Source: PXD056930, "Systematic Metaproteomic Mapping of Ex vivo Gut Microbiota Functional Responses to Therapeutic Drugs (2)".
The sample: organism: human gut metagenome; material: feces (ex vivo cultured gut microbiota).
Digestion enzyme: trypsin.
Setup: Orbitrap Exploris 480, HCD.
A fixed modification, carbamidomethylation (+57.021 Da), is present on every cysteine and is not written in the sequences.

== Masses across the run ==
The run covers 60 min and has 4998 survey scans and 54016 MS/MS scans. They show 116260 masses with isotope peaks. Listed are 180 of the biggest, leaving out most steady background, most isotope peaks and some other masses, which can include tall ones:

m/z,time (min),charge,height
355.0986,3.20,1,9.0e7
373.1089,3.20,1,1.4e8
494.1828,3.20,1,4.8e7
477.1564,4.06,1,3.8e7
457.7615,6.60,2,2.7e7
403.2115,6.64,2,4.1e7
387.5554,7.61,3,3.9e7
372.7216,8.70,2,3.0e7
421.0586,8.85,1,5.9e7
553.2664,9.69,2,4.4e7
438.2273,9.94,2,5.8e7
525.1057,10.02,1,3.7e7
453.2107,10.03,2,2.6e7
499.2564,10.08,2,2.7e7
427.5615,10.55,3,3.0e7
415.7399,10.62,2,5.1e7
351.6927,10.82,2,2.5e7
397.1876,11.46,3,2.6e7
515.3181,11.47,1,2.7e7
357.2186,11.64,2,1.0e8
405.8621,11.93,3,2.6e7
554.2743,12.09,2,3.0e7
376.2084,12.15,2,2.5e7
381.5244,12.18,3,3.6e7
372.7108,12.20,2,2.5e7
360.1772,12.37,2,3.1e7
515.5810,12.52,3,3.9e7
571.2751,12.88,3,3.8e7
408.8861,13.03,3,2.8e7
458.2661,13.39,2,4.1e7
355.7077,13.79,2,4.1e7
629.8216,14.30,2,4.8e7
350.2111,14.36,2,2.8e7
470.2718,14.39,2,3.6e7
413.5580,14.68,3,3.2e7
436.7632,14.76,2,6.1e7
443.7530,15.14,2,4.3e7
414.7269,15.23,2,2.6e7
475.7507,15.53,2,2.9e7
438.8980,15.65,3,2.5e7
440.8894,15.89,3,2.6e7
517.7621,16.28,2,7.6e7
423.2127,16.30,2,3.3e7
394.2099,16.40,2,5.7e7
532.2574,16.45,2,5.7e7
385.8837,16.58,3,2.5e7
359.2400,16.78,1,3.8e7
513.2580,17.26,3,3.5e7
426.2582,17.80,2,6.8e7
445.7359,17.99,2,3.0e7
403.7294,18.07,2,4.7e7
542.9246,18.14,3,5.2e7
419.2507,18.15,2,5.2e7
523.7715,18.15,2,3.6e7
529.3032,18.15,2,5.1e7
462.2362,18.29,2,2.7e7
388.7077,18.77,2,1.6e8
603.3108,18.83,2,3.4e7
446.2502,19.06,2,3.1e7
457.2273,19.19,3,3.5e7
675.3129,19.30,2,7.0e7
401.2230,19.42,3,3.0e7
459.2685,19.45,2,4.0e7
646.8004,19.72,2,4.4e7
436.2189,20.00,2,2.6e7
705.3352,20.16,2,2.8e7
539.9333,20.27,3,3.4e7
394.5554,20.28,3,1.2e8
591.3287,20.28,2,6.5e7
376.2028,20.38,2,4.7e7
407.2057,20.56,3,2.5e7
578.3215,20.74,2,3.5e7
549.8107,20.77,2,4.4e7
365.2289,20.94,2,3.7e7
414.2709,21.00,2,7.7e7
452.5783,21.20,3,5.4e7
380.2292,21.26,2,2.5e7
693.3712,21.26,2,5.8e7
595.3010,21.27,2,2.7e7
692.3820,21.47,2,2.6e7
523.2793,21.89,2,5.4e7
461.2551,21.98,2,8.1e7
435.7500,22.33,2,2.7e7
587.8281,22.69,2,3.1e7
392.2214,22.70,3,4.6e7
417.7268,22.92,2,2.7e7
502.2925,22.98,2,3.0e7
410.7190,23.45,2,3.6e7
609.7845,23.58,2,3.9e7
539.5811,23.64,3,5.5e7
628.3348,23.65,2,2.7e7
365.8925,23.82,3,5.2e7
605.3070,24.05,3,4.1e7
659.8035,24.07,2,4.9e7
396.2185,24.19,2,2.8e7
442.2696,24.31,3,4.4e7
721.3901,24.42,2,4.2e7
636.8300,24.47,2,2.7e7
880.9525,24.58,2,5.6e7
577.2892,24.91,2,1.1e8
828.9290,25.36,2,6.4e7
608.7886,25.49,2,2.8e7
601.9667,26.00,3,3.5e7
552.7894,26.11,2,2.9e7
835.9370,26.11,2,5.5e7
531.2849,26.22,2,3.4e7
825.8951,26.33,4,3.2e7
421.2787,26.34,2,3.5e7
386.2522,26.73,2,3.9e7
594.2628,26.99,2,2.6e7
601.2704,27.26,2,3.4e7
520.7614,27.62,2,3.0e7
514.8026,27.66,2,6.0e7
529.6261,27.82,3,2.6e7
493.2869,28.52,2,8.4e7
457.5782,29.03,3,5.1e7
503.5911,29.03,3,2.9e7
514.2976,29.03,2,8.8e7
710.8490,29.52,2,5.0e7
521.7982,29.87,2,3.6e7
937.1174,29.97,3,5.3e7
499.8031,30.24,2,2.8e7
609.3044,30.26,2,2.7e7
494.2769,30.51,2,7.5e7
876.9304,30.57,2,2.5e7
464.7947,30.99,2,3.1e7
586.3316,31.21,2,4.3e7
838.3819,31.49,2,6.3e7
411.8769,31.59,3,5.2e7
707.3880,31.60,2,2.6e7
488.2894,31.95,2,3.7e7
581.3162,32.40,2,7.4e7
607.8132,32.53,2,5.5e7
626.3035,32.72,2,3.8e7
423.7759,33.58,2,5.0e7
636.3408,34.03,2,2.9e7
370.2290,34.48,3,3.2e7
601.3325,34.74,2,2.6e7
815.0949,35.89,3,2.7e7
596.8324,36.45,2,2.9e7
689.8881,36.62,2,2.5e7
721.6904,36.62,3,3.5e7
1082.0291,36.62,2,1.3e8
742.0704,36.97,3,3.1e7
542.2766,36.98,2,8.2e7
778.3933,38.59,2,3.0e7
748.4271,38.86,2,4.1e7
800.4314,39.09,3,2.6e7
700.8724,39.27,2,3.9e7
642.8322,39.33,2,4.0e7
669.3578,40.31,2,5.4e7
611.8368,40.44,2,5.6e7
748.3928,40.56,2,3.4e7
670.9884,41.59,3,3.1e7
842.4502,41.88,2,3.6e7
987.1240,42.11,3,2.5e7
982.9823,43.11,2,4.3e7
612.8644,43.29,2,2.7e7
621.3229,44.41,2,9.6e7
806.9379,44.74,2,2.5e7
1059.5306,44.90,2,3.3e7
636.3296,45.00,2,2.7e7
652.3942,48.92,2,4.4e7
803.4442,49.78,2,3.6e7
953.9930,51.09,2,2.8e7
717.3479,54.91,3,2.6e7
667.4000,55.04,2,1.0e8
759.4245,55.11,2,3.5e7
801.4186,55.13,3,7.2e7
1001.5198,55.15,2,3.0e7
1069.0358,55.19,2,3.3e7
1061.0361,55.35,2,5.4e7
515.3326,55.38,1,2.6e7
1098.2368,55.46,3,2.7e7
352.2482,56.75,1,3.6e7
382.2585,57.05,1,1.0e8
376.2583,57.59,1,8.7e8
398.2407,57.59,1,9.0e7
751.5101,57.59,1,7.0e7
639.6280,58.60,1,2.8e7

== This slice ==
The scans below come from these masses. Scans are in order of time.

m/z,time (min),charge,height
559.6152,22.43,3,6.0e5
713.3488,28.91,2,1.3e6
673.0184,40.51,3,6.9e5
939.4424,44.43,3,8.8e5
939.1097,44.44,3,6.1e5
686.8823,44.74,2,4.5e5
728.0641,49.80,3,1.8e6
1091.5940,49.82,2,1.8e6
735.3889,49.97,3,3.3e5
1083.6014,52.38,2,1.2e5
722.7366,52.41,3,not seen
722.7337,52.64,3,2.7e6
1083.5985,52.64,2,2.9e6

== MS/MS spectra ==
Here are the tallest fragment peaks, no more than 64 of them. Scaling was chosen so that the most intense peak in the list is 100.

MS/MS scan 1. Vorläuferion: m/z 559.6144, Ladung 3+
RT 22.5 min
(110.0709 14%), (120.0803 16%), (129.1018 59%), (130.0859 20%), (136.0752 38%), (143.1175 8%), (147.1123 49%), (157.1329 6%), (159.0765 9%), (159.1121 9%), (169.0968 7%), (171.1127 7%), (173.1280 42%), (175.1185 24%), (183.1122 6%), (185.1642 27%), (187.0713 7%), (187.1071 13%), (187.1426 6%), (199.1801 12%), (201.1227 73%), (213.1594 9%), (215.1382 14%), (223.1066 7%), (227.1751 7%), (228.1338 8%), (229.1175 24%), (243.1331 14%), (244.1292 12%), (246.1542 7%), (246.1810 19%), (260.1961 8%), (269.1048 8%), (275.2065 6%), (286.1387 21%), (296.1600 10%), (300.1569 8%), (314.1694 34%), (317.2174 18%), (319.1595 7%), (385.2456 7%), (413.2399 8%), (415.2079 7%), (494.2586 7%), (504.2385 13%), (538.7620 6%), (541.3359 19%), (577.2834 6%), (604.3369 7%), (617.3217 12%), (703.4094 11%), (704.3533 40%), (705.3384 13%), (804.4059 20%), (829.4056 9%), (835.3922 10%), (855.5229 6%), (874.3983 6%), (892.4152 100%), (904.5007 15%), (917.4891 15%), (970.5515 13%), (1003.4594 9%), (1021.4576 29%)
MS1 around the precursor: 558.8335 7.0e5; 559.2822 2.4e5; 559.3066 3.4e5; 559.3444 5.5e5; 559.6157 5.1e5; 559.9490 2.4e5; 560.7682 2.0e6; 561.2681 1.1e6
What it could be: unknown

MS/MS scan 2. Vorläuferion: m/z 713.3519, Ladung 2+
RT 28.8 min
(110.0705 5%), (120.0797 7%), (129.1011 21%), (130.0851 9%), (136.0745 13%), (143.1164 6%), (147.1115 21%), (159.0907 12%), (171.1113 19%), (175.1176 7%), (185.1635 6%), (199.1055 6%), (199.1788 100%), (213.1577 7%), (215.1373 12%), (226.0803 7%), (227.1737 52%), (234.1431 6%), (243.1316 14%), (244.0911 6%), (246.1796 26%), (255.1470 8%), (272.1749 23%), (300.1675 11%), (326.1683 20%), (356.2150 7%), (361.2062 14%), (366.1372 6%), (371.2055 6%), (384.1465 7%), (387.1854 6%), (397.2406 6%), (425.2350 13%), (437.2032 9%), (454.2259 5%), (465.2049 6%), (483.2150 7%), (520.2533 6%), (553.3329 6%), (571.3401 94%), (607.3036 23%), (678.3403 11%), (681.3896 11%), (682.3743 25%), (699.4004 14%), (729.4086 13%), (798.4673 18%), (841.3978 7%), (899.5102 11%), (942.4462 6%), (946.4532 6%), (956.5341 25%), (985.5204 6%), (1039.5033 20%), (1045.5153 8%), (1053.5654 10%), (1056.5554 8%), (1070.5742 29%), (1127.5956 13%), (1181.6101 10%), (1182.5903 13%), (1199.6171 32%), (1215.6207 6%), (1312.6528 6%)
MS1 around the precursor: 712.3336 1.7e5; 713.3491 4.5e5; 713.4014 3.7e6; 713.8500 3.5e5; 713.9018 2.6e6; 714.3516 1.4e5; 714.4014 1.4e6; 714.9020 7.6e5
What it could be:
1) IGTDPTYAPFESK - 0.99
Identified fragments: immonium F 120.0797 | y1-H2O 129.1011 | y1-NH3 130.0851 | immonium Y 136.0745 | a2 143.1164 | y1 147.1115 | b2 171.1113 | y2 234.1431 | b4 387.1854 | y9^2+ 520.2533 | y5 607.3036 | y6 678.3403 | y7 841.3978 | y8 942.4462 | y9 1039.5033
Further peaks fit a co-eluting peptide: ILENGTVQPLDVK, 2+, precursor 713.40. Ions: b2 227.1737 | y2 246.1796 | b3 356.2150 | y3 361.2062 | y5 571.3401 | y6 699.4004 | y7 798.4673 | y8 899.5102 | y9 956.5341 | y10 1070.5742 | y11 1199.6171

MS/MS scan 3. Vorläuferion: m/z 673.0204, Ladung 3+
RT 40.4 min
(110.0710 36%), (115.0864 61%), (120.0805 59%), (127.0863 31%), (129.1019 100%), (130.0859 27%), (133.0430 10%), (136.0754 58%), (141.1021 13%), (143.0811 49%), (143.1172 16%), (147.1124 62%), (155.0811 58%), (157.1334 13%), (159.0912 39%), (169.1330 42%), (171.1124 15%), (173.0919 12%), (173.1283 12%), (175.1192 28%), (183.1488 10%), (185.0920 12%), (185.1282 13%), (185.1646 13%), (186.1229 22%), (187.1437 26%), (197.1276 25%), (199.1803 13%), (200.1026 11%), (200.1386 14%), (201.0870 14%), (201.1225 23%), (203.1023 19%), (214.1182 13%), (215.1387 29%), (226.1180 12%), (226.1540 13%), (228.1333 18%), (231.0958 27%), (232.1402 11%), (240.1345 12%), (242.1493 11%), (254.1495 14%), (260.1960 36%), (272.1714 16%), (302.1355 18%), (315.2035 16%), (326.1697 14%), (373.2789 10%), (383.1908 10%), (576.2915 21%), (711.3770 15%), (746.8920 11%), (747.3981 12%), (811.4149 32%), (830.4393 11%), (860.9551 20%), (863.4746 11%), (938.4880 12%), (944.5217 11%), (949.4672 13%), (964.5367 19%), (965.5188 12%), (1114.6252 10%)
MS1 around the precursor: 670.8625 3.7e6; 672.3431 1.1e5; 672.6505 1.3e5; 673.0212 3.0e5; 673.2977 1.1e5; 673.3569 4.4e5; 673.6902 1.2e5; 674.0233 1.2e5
What it could be:
1) AAGPVEAAEEKTEFDVILK - 0.99
Identified fragments: a2 115.0864 | immonium F 120.0805 | y1-H2O 129.1019 | y1-NH3 130.0859 | b2 143.0811 | y1 147.1124 | y3^2+ 187.1437 | b3 200.1026 | internal AGP 226.1180 | internal GPV 254.1495 | y2 260.1960 | internal PVE 326.1697 | y3 373.2789 | internal GPVE 383.1908 | y12^2+ 711.3770 | y13^2+ 746.8920 | y13^2+ isotope 747.3981 | y14^2+ 811.4149 | y15^2+ 860.9551 | y7 863.4746 | y8 964.5367

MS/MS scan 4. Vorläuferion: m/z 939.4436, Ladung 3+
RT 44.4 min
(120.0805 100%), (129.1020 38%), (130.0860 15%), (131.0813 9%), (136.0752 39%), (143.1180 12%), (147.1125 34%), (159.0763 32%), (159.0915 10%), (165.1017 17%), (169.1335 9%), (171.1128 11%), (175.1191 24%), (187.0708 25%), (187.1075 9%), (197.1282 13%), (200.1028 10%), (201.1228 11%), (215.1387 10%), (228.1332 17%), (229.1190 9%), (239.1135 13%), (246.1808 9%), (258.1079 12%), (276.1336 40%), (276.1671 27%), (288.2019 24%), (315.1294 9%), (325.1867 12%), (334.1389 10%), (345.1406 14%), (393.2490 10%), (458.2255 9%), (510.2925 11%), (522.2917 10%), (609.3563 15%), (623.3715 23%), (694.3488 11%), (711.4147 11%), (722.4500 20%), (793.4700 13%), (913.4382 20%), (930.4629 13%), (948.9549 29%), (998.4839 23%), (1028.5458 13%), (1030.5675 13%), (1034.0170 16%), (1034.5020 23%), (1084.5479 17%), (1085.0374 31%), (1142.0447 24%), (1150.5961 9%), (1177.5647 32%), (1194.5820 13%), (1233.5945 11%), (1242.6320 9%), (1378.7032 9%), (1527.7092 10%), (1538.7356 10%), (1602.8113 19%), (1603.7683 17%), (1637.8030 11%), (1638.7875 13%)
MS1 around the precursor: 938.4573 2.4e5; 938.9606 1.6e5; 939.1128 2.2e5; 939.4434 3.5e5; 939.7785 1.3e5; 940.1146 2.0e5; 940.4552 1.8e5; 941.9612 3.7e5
What it could be:
1) GEFQADTAVAGLQAAYARDENDEFVK isolated at M+1 - 0.98
Identified fragments: immonium F 120.0805 | y1-H2O 129.1020 | y1-NH3 130.0860 | immonium Y 136.0752 | internal AV-CO 143.1180 | y1 147.1125 | a2 159.0763 | internal AV 171.1128 | b2 187.0708 | y3^2+ 197.1282 | internal QA 200.1028 | internal VAG 228.1332 | y2 246.1808 | internal FQ 276.1336 | internal QAD 315.1294 | b3 334.1389 | y3 393.2490 | y4 522.2917 | y16^2+ 913.4382 | y17^2+ 948.9549 | y18^2+ 998.4839 | y19^2+ 1034.0170 | y21^2+ 1142.0447 | y22^2+ 1177.5647 | y13 1527.7092

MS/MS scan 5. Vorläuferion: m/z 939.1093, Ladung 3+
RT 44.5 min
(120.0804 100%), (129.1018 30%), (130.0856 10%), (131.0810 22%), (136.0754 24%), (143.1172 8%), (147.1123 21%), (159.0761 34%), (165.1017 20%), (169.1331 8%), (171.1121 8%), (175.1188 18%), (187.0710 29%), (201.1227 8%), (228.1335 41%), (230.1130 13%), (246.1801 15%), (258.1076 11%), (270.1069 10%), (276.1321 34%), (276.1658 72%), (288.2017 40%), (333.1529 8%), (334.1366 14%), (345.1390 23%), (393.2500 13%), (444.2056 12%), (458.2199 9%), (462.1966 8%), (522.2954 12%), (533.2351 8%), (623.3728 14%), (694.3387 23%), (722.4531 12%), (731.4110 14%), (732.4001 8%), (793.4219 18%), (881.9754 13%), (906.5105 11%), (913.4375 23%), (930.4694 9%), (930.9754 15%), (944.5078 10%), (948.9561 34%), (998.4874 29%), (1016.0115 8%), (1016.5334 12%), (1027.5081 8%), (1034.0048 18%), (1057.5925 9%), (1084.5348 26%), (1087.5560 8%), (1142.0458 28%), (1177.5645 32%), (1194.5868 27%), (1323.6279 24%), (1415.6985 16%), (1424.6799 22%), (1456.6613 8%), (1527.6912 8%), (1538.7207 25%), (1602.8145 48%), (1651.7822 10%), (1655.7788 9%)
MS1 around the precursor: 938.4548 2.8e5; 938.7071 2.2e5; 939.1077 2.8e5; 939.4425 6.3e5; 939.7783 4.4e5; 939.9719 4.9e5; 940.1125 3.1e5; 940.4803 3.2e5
What it could be:
1) GEFQADTAVAGLQAAYARDENDEFVK - 0.99
Identified fragments: immonium F 120.0804 | y1-H2O 129.1018 | y1-NH3 130.0856 | immonium Y 136.0754 | y1 147.1123 | a2 159.0761 | b2 187.0710 | y2 246.1801 | b3 334.1366 | y3 393.2500 | b4 462.1966 | y4 522.2954 | b5 533.2351 | y16^2+ 913.4375 | y17^2+ 948.9561 | y18^2+ 998.4874 | y19^2+ 1034.0048 | y20^2+ 1084.5348 | y21^2+ 1142.0458 | y22^2+ 1177.5645 | y12 1456.6613 | y13 1527.6912 | y14 1655.7788
Further peaks fit a co-eluting peptide: ININTECQLVFAEATR, 2+, precursor 939.97. Ions: y1 175.1188 | b2 228.1335 | y2 276.1658 | y7 793.4219 | y10 1194.5868 | y11 1323.6279 | y12 1424.6799 | y13 1538.7207

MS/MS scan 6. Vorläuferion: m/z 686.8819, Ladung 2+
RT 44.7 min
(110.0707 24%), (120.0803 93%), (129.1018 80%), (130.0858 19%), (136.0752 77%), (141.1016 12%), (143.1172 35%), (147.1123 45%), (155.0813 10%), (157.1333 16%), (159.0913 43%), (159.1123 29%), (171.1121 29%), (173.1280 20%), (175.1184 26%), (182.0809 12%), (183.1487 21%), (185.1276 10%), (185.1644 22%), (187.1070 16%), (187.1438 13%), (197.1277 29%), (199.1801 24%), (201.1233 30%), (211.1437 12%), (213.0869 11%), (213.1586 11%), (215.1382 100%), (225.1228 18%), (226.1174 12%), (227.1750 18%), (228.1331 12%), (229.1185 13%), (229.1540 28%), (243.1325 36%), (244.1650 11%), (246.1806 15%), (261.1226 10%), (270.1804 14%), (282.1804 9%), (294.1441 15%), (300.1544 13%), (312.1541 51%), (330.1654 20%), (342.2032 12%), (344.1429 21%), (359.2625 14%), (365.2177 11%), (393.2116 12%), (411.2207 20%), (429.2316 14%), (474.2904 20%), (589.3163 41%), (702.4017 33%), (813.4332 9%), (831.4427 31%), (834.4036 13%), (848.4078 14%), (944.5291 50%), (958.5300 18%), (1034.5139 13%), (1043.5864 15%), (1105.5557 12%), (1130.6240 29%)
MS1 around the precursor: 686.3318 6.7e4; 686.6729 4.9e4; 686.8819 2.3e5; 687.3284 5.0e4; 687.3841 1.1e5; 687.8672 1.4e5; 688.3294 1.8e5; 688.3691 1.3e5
What it could be:
1) ELSVLELN[Deamidated]DLVK - 0.99
Identified fragments: y1-H2O 129.1018 | y1-NH3 130.0858 | y1 147.1123 | a2 215.1382 | b2-H2O 225.1228 | y2-NH3 229.1540 | b2 243.1325 | y2 246.1806 | b3-H2O 312.1541 | b3 330.1654 | internal VLE 342.2032 | internal LN[Deamidated]D 344.1429 | y3 359.2625 | b4-H2O 411.2207 | b4 429.2316 | y4 474.2904 | y5 589.3163 | y6 702.4017 | y7-H2O 813.4332 | y7 831.4427 | y8 944.5291 | y9 1043.5864 | y10 1130.6240

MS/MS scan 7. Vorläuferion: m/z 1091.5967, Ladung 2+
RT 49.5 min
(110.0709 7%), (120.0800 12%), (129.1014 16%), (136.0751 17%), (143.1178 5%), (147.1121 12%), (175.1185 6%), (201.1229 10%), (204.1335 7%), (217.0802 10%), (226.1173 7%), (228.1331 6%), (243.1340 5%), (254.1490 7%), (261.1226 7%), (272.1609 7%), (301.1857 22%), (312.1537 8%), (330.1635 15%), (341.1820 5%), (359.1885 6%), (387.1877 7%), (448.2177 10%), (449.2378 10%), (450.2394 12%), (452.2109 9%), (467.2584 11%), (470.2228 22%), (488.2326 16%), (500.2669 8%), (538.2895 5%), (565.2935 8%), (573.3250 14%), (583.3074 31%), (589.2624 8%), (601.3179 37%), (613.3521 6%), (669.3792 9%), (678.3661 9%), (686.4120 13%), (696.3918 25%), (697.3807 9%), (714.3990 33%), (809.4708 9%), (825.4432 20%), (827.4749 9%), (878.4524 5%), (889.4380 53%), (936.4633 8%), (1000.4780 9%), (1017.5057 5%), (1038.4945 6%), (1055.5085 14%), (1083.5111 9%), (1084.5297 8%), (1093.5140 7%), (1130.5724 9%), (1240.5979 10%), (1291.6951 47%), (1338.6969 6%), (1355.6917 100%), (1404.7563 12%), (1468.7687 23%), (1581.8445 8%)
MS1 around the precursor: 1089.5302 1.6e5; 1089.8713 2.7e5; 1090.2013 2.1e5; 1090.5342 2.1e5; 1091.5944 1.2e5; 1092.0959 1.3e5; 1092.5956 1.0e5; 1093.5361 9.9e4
What it could be:
1) TGLSELILPQLQPGSSIM[Oxidation]PGK - 0.99
Identified fragments: y1-H2O 129.1014 | y1 147.1121 | internal LS 201.1229 | y2 204.1335 | internal SE 217.0802 | internal PQ 226.1173 | internal EL 243.1340 | b3-H2O 254.1490 | b3 272.1609 | y3 301.1857 | internal LSE-H2O 312.1537 | internal LSE 330.1635 | b4-H2O 341.1820 | b4 359.1885 | internal GLSE 387.1877 | y4 448.2177 | internal PQLQ 467.2584 | b5-H2O 470.2228 | b5 488.2326 | a6 573.3250 | b6-H2O 583.3074 | internal PGSSIM[Oxidation] 589.2624 | b6 601.3179 | y13^2+ 678.3661 | b7-H2O 696.3918 | b7 714.3990 | b8-H2O 809.4708 | y9-CH4SO 825.4432 | b8 827.4749 | y9 889.4380 | y10-NH3 1000.4780 | y10 1017.5057 | y11 1130.5724 | y13-CH4SO 1291.6951 | y13-NH3 1338.6969 | y13 1355.6917 | y14 1468.7687 | y15 1581.8445

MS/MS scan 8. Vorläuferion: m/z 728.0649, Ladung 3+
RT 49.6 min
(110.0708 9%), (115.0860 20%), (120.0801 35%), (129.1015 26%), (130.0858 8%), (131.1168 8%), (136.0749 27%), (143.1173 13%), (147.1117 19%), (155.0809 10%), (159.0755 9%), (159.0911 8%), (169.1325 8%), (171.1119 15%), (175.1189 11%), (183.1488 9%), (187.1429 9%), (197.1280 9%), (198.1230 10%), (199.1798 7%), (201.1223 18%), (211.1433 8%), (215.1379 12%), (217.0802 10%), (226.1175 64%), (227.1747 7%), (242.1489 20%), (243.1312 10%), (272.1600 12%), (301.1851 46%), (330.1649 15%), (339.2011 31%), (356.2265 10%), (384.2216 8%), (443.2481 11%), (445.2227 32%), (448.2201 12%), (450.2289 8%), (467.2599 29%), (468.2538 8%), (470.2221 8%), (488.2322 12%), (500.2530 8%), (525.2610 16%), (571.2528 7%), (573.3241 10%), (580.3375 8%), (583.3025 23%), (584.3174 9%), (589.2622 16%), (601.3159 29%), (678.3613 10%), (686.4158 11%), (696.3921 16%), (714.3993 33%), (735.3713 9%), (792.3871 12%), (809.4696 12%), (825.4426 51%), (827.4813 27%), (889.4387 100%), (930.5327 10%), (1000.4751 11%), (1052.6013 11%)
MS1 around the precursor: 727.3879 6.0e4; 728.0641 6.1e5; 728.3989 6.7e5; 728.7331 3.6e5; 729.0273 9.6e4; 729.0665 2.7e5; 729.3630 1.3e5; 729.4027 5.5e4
Same neutral mass as scan 7, at another charge and at about the same time. The peaks in common include scan 7's b5, b6, b7, b8, y1, y3, y4 and y9.
What it could be:
1) TGLSELILPQLQPGSSIM[Oxidation]PGK - 0.99
Identified fragments: y1-H2O 129.1015 | y1-NH3 130.0858 | internal GL-CO 143.1173 | y1 147.1117 | internal PG 155.0809 | b2 159.0755 | internal GL 171.1119 | internal LP-CO 183.1488 | internal PQ-CO 198.1230 | internal LI-CO 199.1798 | internal LS 201.1223 | internal LP 211.1433 | internal EL-CO 215.1379 | internal SE 217.0802 | internal PQ 226.1175 | internal LI 227.1747 | internal QL 242.1489 | internal EL 243.1312 | b3 272.1600 | y3 301.1851 | internal LSE 330.1649 | internal LPQ 339.2011 | y4-CH4SO 384.2216 | internal LSEL 443.2481 | y9^2+ 445.2227 | y4 448.2201 | internal PQLQ 467.2599 | b5-H2O 470.2221 | b5 488.2322 | a6 573.3241 | b6-H2O 583.3025 | internal PGSSIM[Oxidation] 589.2622 | b6 601.3159 | b7-H2O 696.3921 | b7 714.3993 | y7 735.3713 | y8 792.3871 | b8-H2O 809.4696 | y9-CH4SO 825.4426 | b8 827.4813 | y9 889.4387 | y10-NH3 1000.4751 | b10 1052.6013

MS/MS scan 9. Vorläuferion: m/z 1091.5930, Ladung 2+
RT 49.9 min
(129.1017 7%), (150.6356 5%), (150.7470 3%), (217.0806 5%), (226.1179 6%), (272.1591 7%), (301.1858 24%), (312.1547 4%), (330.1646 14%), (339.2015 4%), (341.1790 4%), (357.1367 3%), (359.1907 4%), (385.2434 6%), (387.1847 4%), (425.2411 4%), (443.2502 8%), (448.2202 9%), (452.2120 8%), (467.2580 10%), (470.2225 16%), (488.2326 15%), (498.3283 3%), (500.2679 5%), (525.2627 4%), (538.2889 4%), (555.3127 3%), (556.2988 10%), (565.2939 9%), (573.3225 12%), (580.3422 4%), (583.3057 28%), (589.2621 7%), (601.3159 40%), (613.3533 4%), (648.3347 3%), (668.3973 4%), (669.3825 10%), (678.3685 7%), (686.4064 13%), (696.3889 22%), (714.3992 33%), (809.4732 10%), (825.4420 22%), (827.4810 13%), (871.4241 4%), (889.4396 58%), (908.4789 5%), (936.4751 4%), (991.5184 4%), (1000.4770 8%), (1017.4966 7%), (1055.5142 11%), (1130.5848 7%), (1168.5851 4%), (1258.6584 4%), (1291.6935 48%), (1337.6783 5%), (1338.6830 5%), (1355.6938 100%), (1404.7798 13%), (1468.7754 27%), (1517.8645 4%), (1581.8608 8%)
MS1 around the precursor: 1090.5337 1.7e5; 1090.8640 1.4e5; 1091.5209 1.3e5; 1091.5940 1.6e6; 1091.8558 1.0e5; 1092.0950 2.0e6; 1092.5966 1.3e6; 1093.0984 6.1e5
The same neutral mass as scan 8, at another charge and at about the same time. The peaks in common include that scan's b3, b5, b6, b7, b8, y3, y4 and y9.
What it could be:
1) TGLSELILPQLQPGSSIM[Oxidation]PGK - 0.99
Identified fragments: y1-H2O 129.1017 | internal SE 217.0806 | internal PQ 226.1179 | b3 272.1591 | y3 301.1858 | internal LSE-H2O 312.1547 | internal LSE 330.1646 | internal LPQ 339.2015 | b4-H2O 341.1790 | b4 359.1907 | internal GLSE 387.1847 | internal LSEL 443.2502 | y4 448.2202 | internal PQLQ 467.2580 | b5-H2O 470.2225 | b5 488.2326 | a6 573.3225 | b6-H2O 583.3057 | internal PGSSIM[Oxidation] 589.2621 | b6 601.3159 | y6 648.3347 | a7 686.4064 | b7-H2O 696.3889 | b7 714.3992 | b8-H2O 809.4732 | y9-CH4SO 825.4420 | b8 827.4810 | y9-H2O 871.4241 | y9 889.4396 | y10-NH3 1000.4770 | y10 1017.4966 | y11 1130.5848 | y13-CH4SO 1291.6935 | y13-H2O 1337.6783 | y13-H2O isotope 1338.6830 | y13 1355.6938 | y14-CH4SO 1404.7798 | y14 1468.7754 | y15-CH4SO 1517.8645 | y15 1581.8608

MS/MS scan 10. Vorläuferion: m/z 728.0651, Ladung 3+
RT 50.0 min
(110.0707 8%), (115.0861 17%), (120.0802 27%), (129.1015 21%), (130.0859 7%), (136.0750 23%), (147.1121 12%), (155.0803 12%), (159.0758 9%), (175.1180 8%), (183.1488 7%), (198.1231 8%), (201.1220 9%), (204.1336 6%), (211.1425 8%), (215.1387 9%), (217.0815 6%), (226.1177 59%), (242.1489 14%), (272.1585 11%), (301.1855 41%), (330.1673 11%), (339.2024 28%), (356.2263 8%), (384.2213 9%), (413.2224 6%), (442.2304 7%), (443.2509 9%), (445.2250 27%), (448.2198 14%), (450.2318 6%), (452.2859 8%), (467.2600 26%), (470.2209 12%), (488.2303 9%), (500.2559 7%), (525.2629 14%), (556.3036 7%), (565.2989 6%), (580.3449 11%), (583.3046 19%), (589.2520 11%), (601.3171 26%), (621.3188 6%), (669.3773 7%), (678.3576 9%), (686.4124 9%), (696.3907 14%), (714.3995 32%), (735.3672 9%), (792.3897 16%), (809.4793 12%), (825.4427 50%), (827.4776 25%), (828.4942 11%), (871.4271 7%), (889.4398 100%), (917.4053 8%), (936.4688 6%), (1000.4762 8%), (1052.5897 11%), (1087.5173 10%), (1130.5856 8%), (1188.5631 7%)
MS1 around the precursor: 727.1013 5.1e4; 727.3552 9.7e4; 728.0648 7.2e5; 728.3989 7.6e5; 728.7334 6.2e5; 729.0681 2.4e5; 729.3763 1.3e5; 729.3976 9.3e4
Same precursor as scan 8 and at about the same time. Recurring here: that scan's b10, y1, y3, y4, y7, y8, y9 and y9^2+.
What it could be:
1) TGLSELILPQLQPGSSIM[Oxidation]PGK - 0.99
Identified fragments: y1-H2O 129.1015 | y1-NH3 130.0859 | y1 147.1121 | internal PG 155.0803 | b2 159.0758 | internal LP-CO 183.1488 | internal PQ-CO 198.1231 | internal LS 201.1220 | y2 204.1336 | internal LP 211.1425 | internal SE 217.0815 | internal PQ 226.1177 | internal QL 242.1489 | b3 272.1585 | y3 301.1855 | internal LSE 330.1673 | internal LPQ 339.2024 | y4-CH4SO 384.2213 | y9-CH4SO^2+ 413.2224 | internal PGSSI 442.2304 | internal LSEL 443.2509 | y9^2+ 445.2250 | y4 448.2198 | internal ILPQ 452.2859 | internal PQLQ 467.2600 | b5-H2O 470.2209 | b5 488.2303 | b6-H2O 583.3046 | b6 601.3171 | y13^2+ 678.3576 | b7-H2O 696.3907 | b7 714.3995 | y7 735.3672 | y8 792.3897 | b8-H2O 809.4793 | y9-CH4SO 825.4427 | b8 827.4776 | y9-H2O 871.4271 | y9 889.4398 | y10-NH3 1000.4762 | b10 1052.5897 | y11 1130.5856

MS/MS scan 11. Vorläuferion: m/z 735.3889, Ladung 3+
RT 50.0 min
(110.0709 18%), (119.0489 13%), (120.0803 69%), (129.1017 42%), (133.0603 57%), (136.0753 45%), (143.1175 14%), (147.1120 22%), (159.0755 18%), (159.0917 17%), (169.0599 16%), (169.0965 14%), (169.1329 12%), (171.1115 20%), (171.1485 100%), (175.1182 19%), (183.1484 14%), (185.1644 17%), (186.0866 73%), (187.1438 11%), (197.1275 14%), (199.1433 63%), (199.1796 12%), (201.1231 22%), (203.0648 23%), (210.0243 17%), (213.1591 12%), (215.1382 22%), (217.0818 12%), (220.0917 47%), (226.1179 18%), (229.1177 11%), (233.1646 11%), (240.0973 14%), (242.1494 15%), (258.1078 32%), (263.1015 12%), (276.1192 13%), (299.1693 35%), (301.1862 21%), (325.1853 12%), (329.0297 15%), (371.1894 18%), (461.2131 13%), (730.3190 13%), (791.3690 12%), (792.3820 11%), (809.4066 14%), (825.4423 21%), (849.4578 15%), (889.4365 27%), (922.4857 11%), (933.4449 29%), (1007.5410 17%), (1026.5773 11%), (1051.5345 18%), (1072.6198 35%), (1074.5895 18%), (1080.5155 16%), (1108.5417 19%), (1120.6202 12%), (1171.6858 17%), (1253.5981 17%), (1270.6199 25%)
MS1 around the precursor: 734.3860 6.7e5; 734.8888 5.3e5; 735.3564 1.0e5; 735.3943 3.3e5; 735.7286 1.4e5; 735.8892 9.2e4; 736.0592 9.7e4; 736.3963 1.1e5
What it could be: unassigned

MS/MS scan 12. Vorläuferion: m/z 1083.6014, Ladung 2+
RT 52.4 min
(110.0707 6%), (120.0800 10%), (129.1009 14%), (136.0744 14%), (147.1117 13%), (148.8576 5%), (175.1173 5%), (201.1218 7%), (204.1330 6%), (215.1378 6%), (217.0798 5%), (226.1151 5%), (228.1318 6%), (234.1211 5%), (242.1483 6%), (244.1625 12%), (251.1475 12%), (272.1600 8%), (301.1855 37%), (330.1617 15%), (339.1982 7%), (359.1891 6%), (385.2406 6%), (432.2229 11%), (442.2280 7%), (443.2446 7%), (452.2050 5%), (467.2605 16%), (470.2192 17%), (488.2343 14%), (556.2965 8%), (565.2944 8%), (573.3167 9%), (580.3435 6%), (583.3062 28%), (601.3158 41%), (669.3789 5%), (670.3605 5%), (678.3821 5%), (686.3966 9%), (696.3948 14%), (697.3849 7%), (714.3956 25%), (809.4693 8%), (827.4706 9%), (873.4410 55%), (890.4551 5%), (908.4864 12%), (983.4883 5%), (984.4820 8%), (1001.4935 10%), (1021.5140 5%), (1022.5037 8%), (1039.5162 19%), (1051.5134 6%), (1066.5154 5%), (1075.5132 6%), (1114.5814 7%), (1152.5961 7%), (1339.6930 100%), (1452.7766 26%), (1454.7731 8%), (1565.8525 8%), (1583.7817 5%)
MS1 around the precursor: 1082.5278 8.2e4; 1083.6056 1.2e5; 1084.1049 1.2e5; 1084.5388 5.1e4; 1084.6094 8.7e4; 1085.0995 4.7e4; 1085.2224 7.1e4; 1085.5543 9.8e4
Against scan 9, this peptide measures about 15.98 Da lighter. The peaks in common include scan 9's b3, b4, b5, b6, b7, b8 and y3. Shifted by that mass: that scan's y9 to 873.4410, y10 to 1001.4935, y11 to 1114.5814, y13 to 1339.6930, y14 to 1452.7766.
What it could be:
1) TGLSELILPQLQPGSSIMPGK - 0.99
Identified fragments: y1-H2O 129.1009 | y1 147.1117 | internal LS 201.1218 | y2 204.1330 | internal SE 217.0798 | internal PQ 226.1151 | internal QL 242.1483 | a3 244.1625 | b3 272.1600 | y3 301.1855 | internal LSE 330.1617 | internal LPQ 339.1982 | b4 359.1891 | y4 432.2229 | internal PGSSI 442.2280 | internal LSEL 443.2446 | internal PQLQ 467.2605 | b5-H2O 470.2192 | b5 488.2343 | a6 573.3167 | b6-H2O 583.3062 | b6 601.3158 | y13^2+ 670.3605 | b7-H2O 696.3948 | b7 714.3956 | b8-H2O 809.4693 | b8 827.4706 | y9 873.4410 | y10-H2O 983.4883 | y10-NH3 984.4820 | y10 1001.4935 | y11 1114.5814 | y13 1339.6930 | y14 1452.7766 | y15 1565.8525

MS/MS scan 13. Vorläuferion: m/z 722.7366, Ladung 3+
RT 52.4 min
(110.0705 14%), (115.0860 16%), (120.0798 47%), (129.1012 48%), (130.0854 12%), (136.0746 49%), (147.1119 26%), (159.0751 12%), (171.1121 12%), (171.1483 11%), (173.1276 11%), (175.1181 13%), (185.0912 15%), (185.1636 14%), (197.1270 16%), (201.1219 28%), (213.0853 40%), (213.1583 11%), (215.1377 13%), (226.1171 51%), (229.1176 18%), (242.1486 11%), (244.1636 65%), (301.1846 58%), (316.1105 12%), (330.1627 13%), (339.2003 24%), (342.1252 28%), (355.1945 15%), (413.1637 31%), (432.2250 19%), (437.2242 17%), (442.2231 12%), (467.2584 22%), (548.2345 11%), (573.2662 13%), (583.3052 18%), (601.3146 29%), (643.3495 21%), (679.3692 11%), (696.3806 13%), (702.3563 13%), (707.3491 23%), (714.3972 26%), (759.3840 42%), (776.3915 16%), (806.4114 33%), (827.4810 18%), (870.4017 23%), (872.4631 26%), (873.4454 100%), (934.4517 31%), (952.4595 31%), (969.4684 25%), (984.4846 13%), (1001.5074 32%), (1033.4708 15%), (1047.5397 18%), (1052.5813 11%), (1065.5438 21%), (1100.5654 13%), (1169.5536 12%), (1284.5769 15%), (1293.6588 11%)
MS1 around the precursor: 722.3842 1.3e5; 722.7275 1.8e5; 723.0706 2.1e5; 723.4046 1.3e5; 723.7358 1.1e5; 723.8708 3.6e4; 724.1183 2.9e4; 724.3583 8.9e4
The same neutral mass as scan 12, at another charge and at about the same time. The peaks in common include that scan's b6, b7, b8, y1, y3, y4, y9 and y10.
What it could be:
1) TGLSELILPQLQPGSSIMPGK - 0.98
Identified fragments: y1-H2O 129.1012 | y1-NH3 130.0854 | y1 147.1119 | b2 159.0751 | a3 244.1636 | y3 301.1846 | internal LSE 330.1627 | internal LPQ 339.2003 | y4 432.2250 | y9^2+ 437.2242 | internal PGSSI 442.2231 | internal PQLQ 467.2584 | internal PGSSIM 573.2662 | b6-H2O 583.3052 | b6 601.3146 | b7-H2O 696.3806 | b7 714.3972 | y8 776.3915 | b8 827.4810 | y9 873.4454 | y10 1001.5074 | b10 1052.5813

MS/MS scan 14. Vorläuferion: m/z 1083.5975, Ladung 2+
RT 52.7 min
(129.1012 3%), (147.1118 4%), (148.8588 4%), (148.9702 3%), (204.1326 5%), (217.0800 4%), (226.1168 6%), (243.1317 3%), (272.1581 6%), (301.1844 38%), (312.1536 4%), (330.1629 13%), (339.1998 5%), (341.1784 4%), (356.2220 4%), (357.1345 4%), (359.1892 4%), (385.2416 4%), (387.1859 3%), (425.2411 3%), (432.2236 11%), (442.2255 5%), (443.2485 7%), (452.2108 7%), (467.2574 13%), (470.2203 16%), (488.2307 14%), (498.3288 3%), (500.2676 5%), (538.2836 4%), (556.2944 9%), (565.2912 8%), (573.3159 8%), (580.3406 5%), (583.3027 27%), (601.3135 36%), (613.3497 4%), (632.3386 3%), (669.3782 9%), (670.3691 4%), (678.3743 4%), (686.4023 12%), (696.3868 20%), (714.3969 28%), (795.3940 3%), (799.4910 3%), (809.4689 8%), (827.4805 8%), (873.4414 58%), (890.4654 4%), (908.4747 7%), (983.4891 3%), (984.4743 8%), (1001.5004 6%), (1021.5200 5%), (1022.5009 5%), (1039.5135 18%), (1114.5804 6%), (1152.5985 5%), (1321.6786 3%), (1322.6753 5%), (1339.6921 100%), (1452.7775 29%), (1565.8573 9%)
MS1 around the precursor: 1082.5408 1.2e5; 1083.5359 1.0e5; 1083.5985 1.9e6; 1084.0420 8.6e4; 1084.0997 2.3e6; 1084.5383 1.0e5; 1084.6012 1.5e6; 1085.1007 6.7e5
Same neutral mass as scan 13, in a different charge state and at about the same time. The peaks in common include that scan's b6, b7, b8, y1, y3, y4, y9 and y10.
What it could be:
1) TGLSELILPQLQPGSSIMPGK - 0.99
Identified fragments: y1-H2O 129.1012 | y1 147.1118 | y2 204.1326 | internal SE 217.0800 | internal PQ 226.1168 | internal EL 243.1317 | b3 272.1581 | y3 301.1844 | internal LSE-H2O 312.1536 | internal LSE 330.1629 | internal LPQ 339.1998 | b4-H2O 341.1784 | b4 359.1892 | internal GLSE 387.1859 | y4 432.2236 | internal PGSSI 442.2255 | internal LSEL 443.2485 | internal PQLQ 467.2574 | b5-H2O 470.2203 | b5 488.2307 | a6 573.3159 | b6-H2O 583.3027 | b6 601.3135 | y6 632.3386 | a7 686.4023 | b7-H2O 696.3868 | b7 714.3969 | a8 799.4910 | b8-H2O 809.4689 | b8 827.4805 | y9 873.4414 | y10-H2O 983.4891 | y10-NH3 984.4743 | y10 1001.5004 | y11 1114.5804 | y13-H2O 1321.6786 | y13-NH3 1322.6753 | y13 1339.6921 | y14 1452.7775 | y15 1565.8573

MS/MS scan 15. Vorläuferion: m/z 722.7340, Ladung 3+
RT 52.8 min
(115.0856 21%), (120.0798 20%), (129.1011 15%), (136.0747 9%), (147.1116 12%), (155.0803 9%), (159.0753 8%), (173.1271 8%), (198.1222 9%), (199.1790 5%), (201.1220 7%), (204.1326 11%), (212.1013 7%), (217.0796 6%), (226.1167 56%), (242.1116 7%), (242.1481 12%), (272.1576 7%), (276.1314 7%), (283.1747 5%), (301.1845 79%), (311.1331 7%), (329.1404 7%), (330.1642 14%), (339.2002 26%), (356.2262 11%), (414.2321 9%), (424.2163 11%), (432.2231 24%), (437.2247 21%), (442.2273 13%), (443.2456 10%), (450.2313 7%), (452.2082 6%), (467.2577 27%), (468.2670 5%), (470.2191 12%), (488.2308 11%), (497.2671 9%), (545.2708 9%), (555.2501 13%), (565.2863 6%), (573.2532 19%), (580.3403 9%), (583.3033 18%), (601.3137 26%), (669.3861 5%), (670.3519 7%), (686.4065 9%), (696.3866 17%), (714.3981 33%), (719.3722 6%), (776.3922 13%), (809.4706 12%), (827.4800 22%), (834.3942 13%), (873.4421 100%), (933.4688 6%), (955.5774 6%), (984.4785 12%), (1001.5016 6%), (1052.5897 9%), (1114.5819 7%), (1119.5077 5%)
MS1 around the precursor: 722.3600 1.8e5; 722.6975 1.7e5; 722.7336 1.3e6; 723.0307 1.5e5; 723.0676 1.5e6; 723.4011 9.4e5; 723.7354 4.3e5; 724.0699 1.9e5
Same neutral mass as scan 14, at another charge and at about the same time. Recurring here: scan 14's b8, y1, y2, y3, y4, y9, y10 and y11.
What it could be:
1) TGLSELILPQLQPGSSIMPGK - 0.99
Identified fragments: y1-H2O 129.1011 | y1 147.1116 | internal PG 155.0803 | b2 159.0753 | internal LS-CO 173.1271 | internal PQ-CO 198.1222 | internal LS 201.1220 | y2 204.1326 | internal SE 217.0796 | internal PQ 226.1167 | internal PGS 242.1116 | internal QL 242.1481 | b3 272.1576 | y3-H2O 283.1747 | y3 301.1845 | internal PGSS 329.1404 | internal LSE 330.1642 | internal LPQ 339.2002 | y4 432.2231 | y9^2+ 437.2247 | internal PGSSI 442.2273 | internal LSEL 443.2456 | internal PQLQ 467.2577 | b5-H2O 470.2191 | b5 488.2308 | b6-H2O 583.3033 | b6 601.3137 | y13^2+ 670.3519 | a7 686.4065 | b7-H2O 696.3866 | b7 714.3981 | y7 719.3722 | y8 776.3922 | b8-H2O 809.4706 | b8 827.4800 | y9 873.4421 | y10-NH3 984.4785 | y10 1001.5016 | b10 1052.5897 | y11 1114.5819

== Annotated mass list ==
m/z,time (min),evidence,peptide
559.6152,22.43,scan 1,no label
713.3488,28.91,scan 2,IGTDPTYAPFESK
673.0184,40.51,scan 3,AAGPVEAAEEKTEFDVILK
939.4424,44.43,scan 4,GEFQADTAVAGLQAAYARDENDEFVK isolated at M+1
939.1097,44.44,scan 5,GEFQADTAVAGLQAAYARDENDEFVK
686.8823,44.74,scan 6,ELSVLELN[Deamidated]DLVK
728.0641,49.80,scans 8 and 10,TGLSELILPQLQPGSSIM[Oxidation]PGK
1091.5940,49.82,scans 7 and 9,TGLSELILPQLQPGSSIM[Oxidation]PGK
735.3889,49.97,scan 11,no label
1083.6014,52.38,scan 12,TGLSELILPQLQPGSSIMPGK
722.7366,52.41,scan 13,TGLSELILPQLQPGSSIMPGK
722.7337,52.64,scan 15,TGLSELILPQLQPGSSIMPGK
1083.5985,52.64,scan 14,TGLSELILPQLQPGSSIMPGK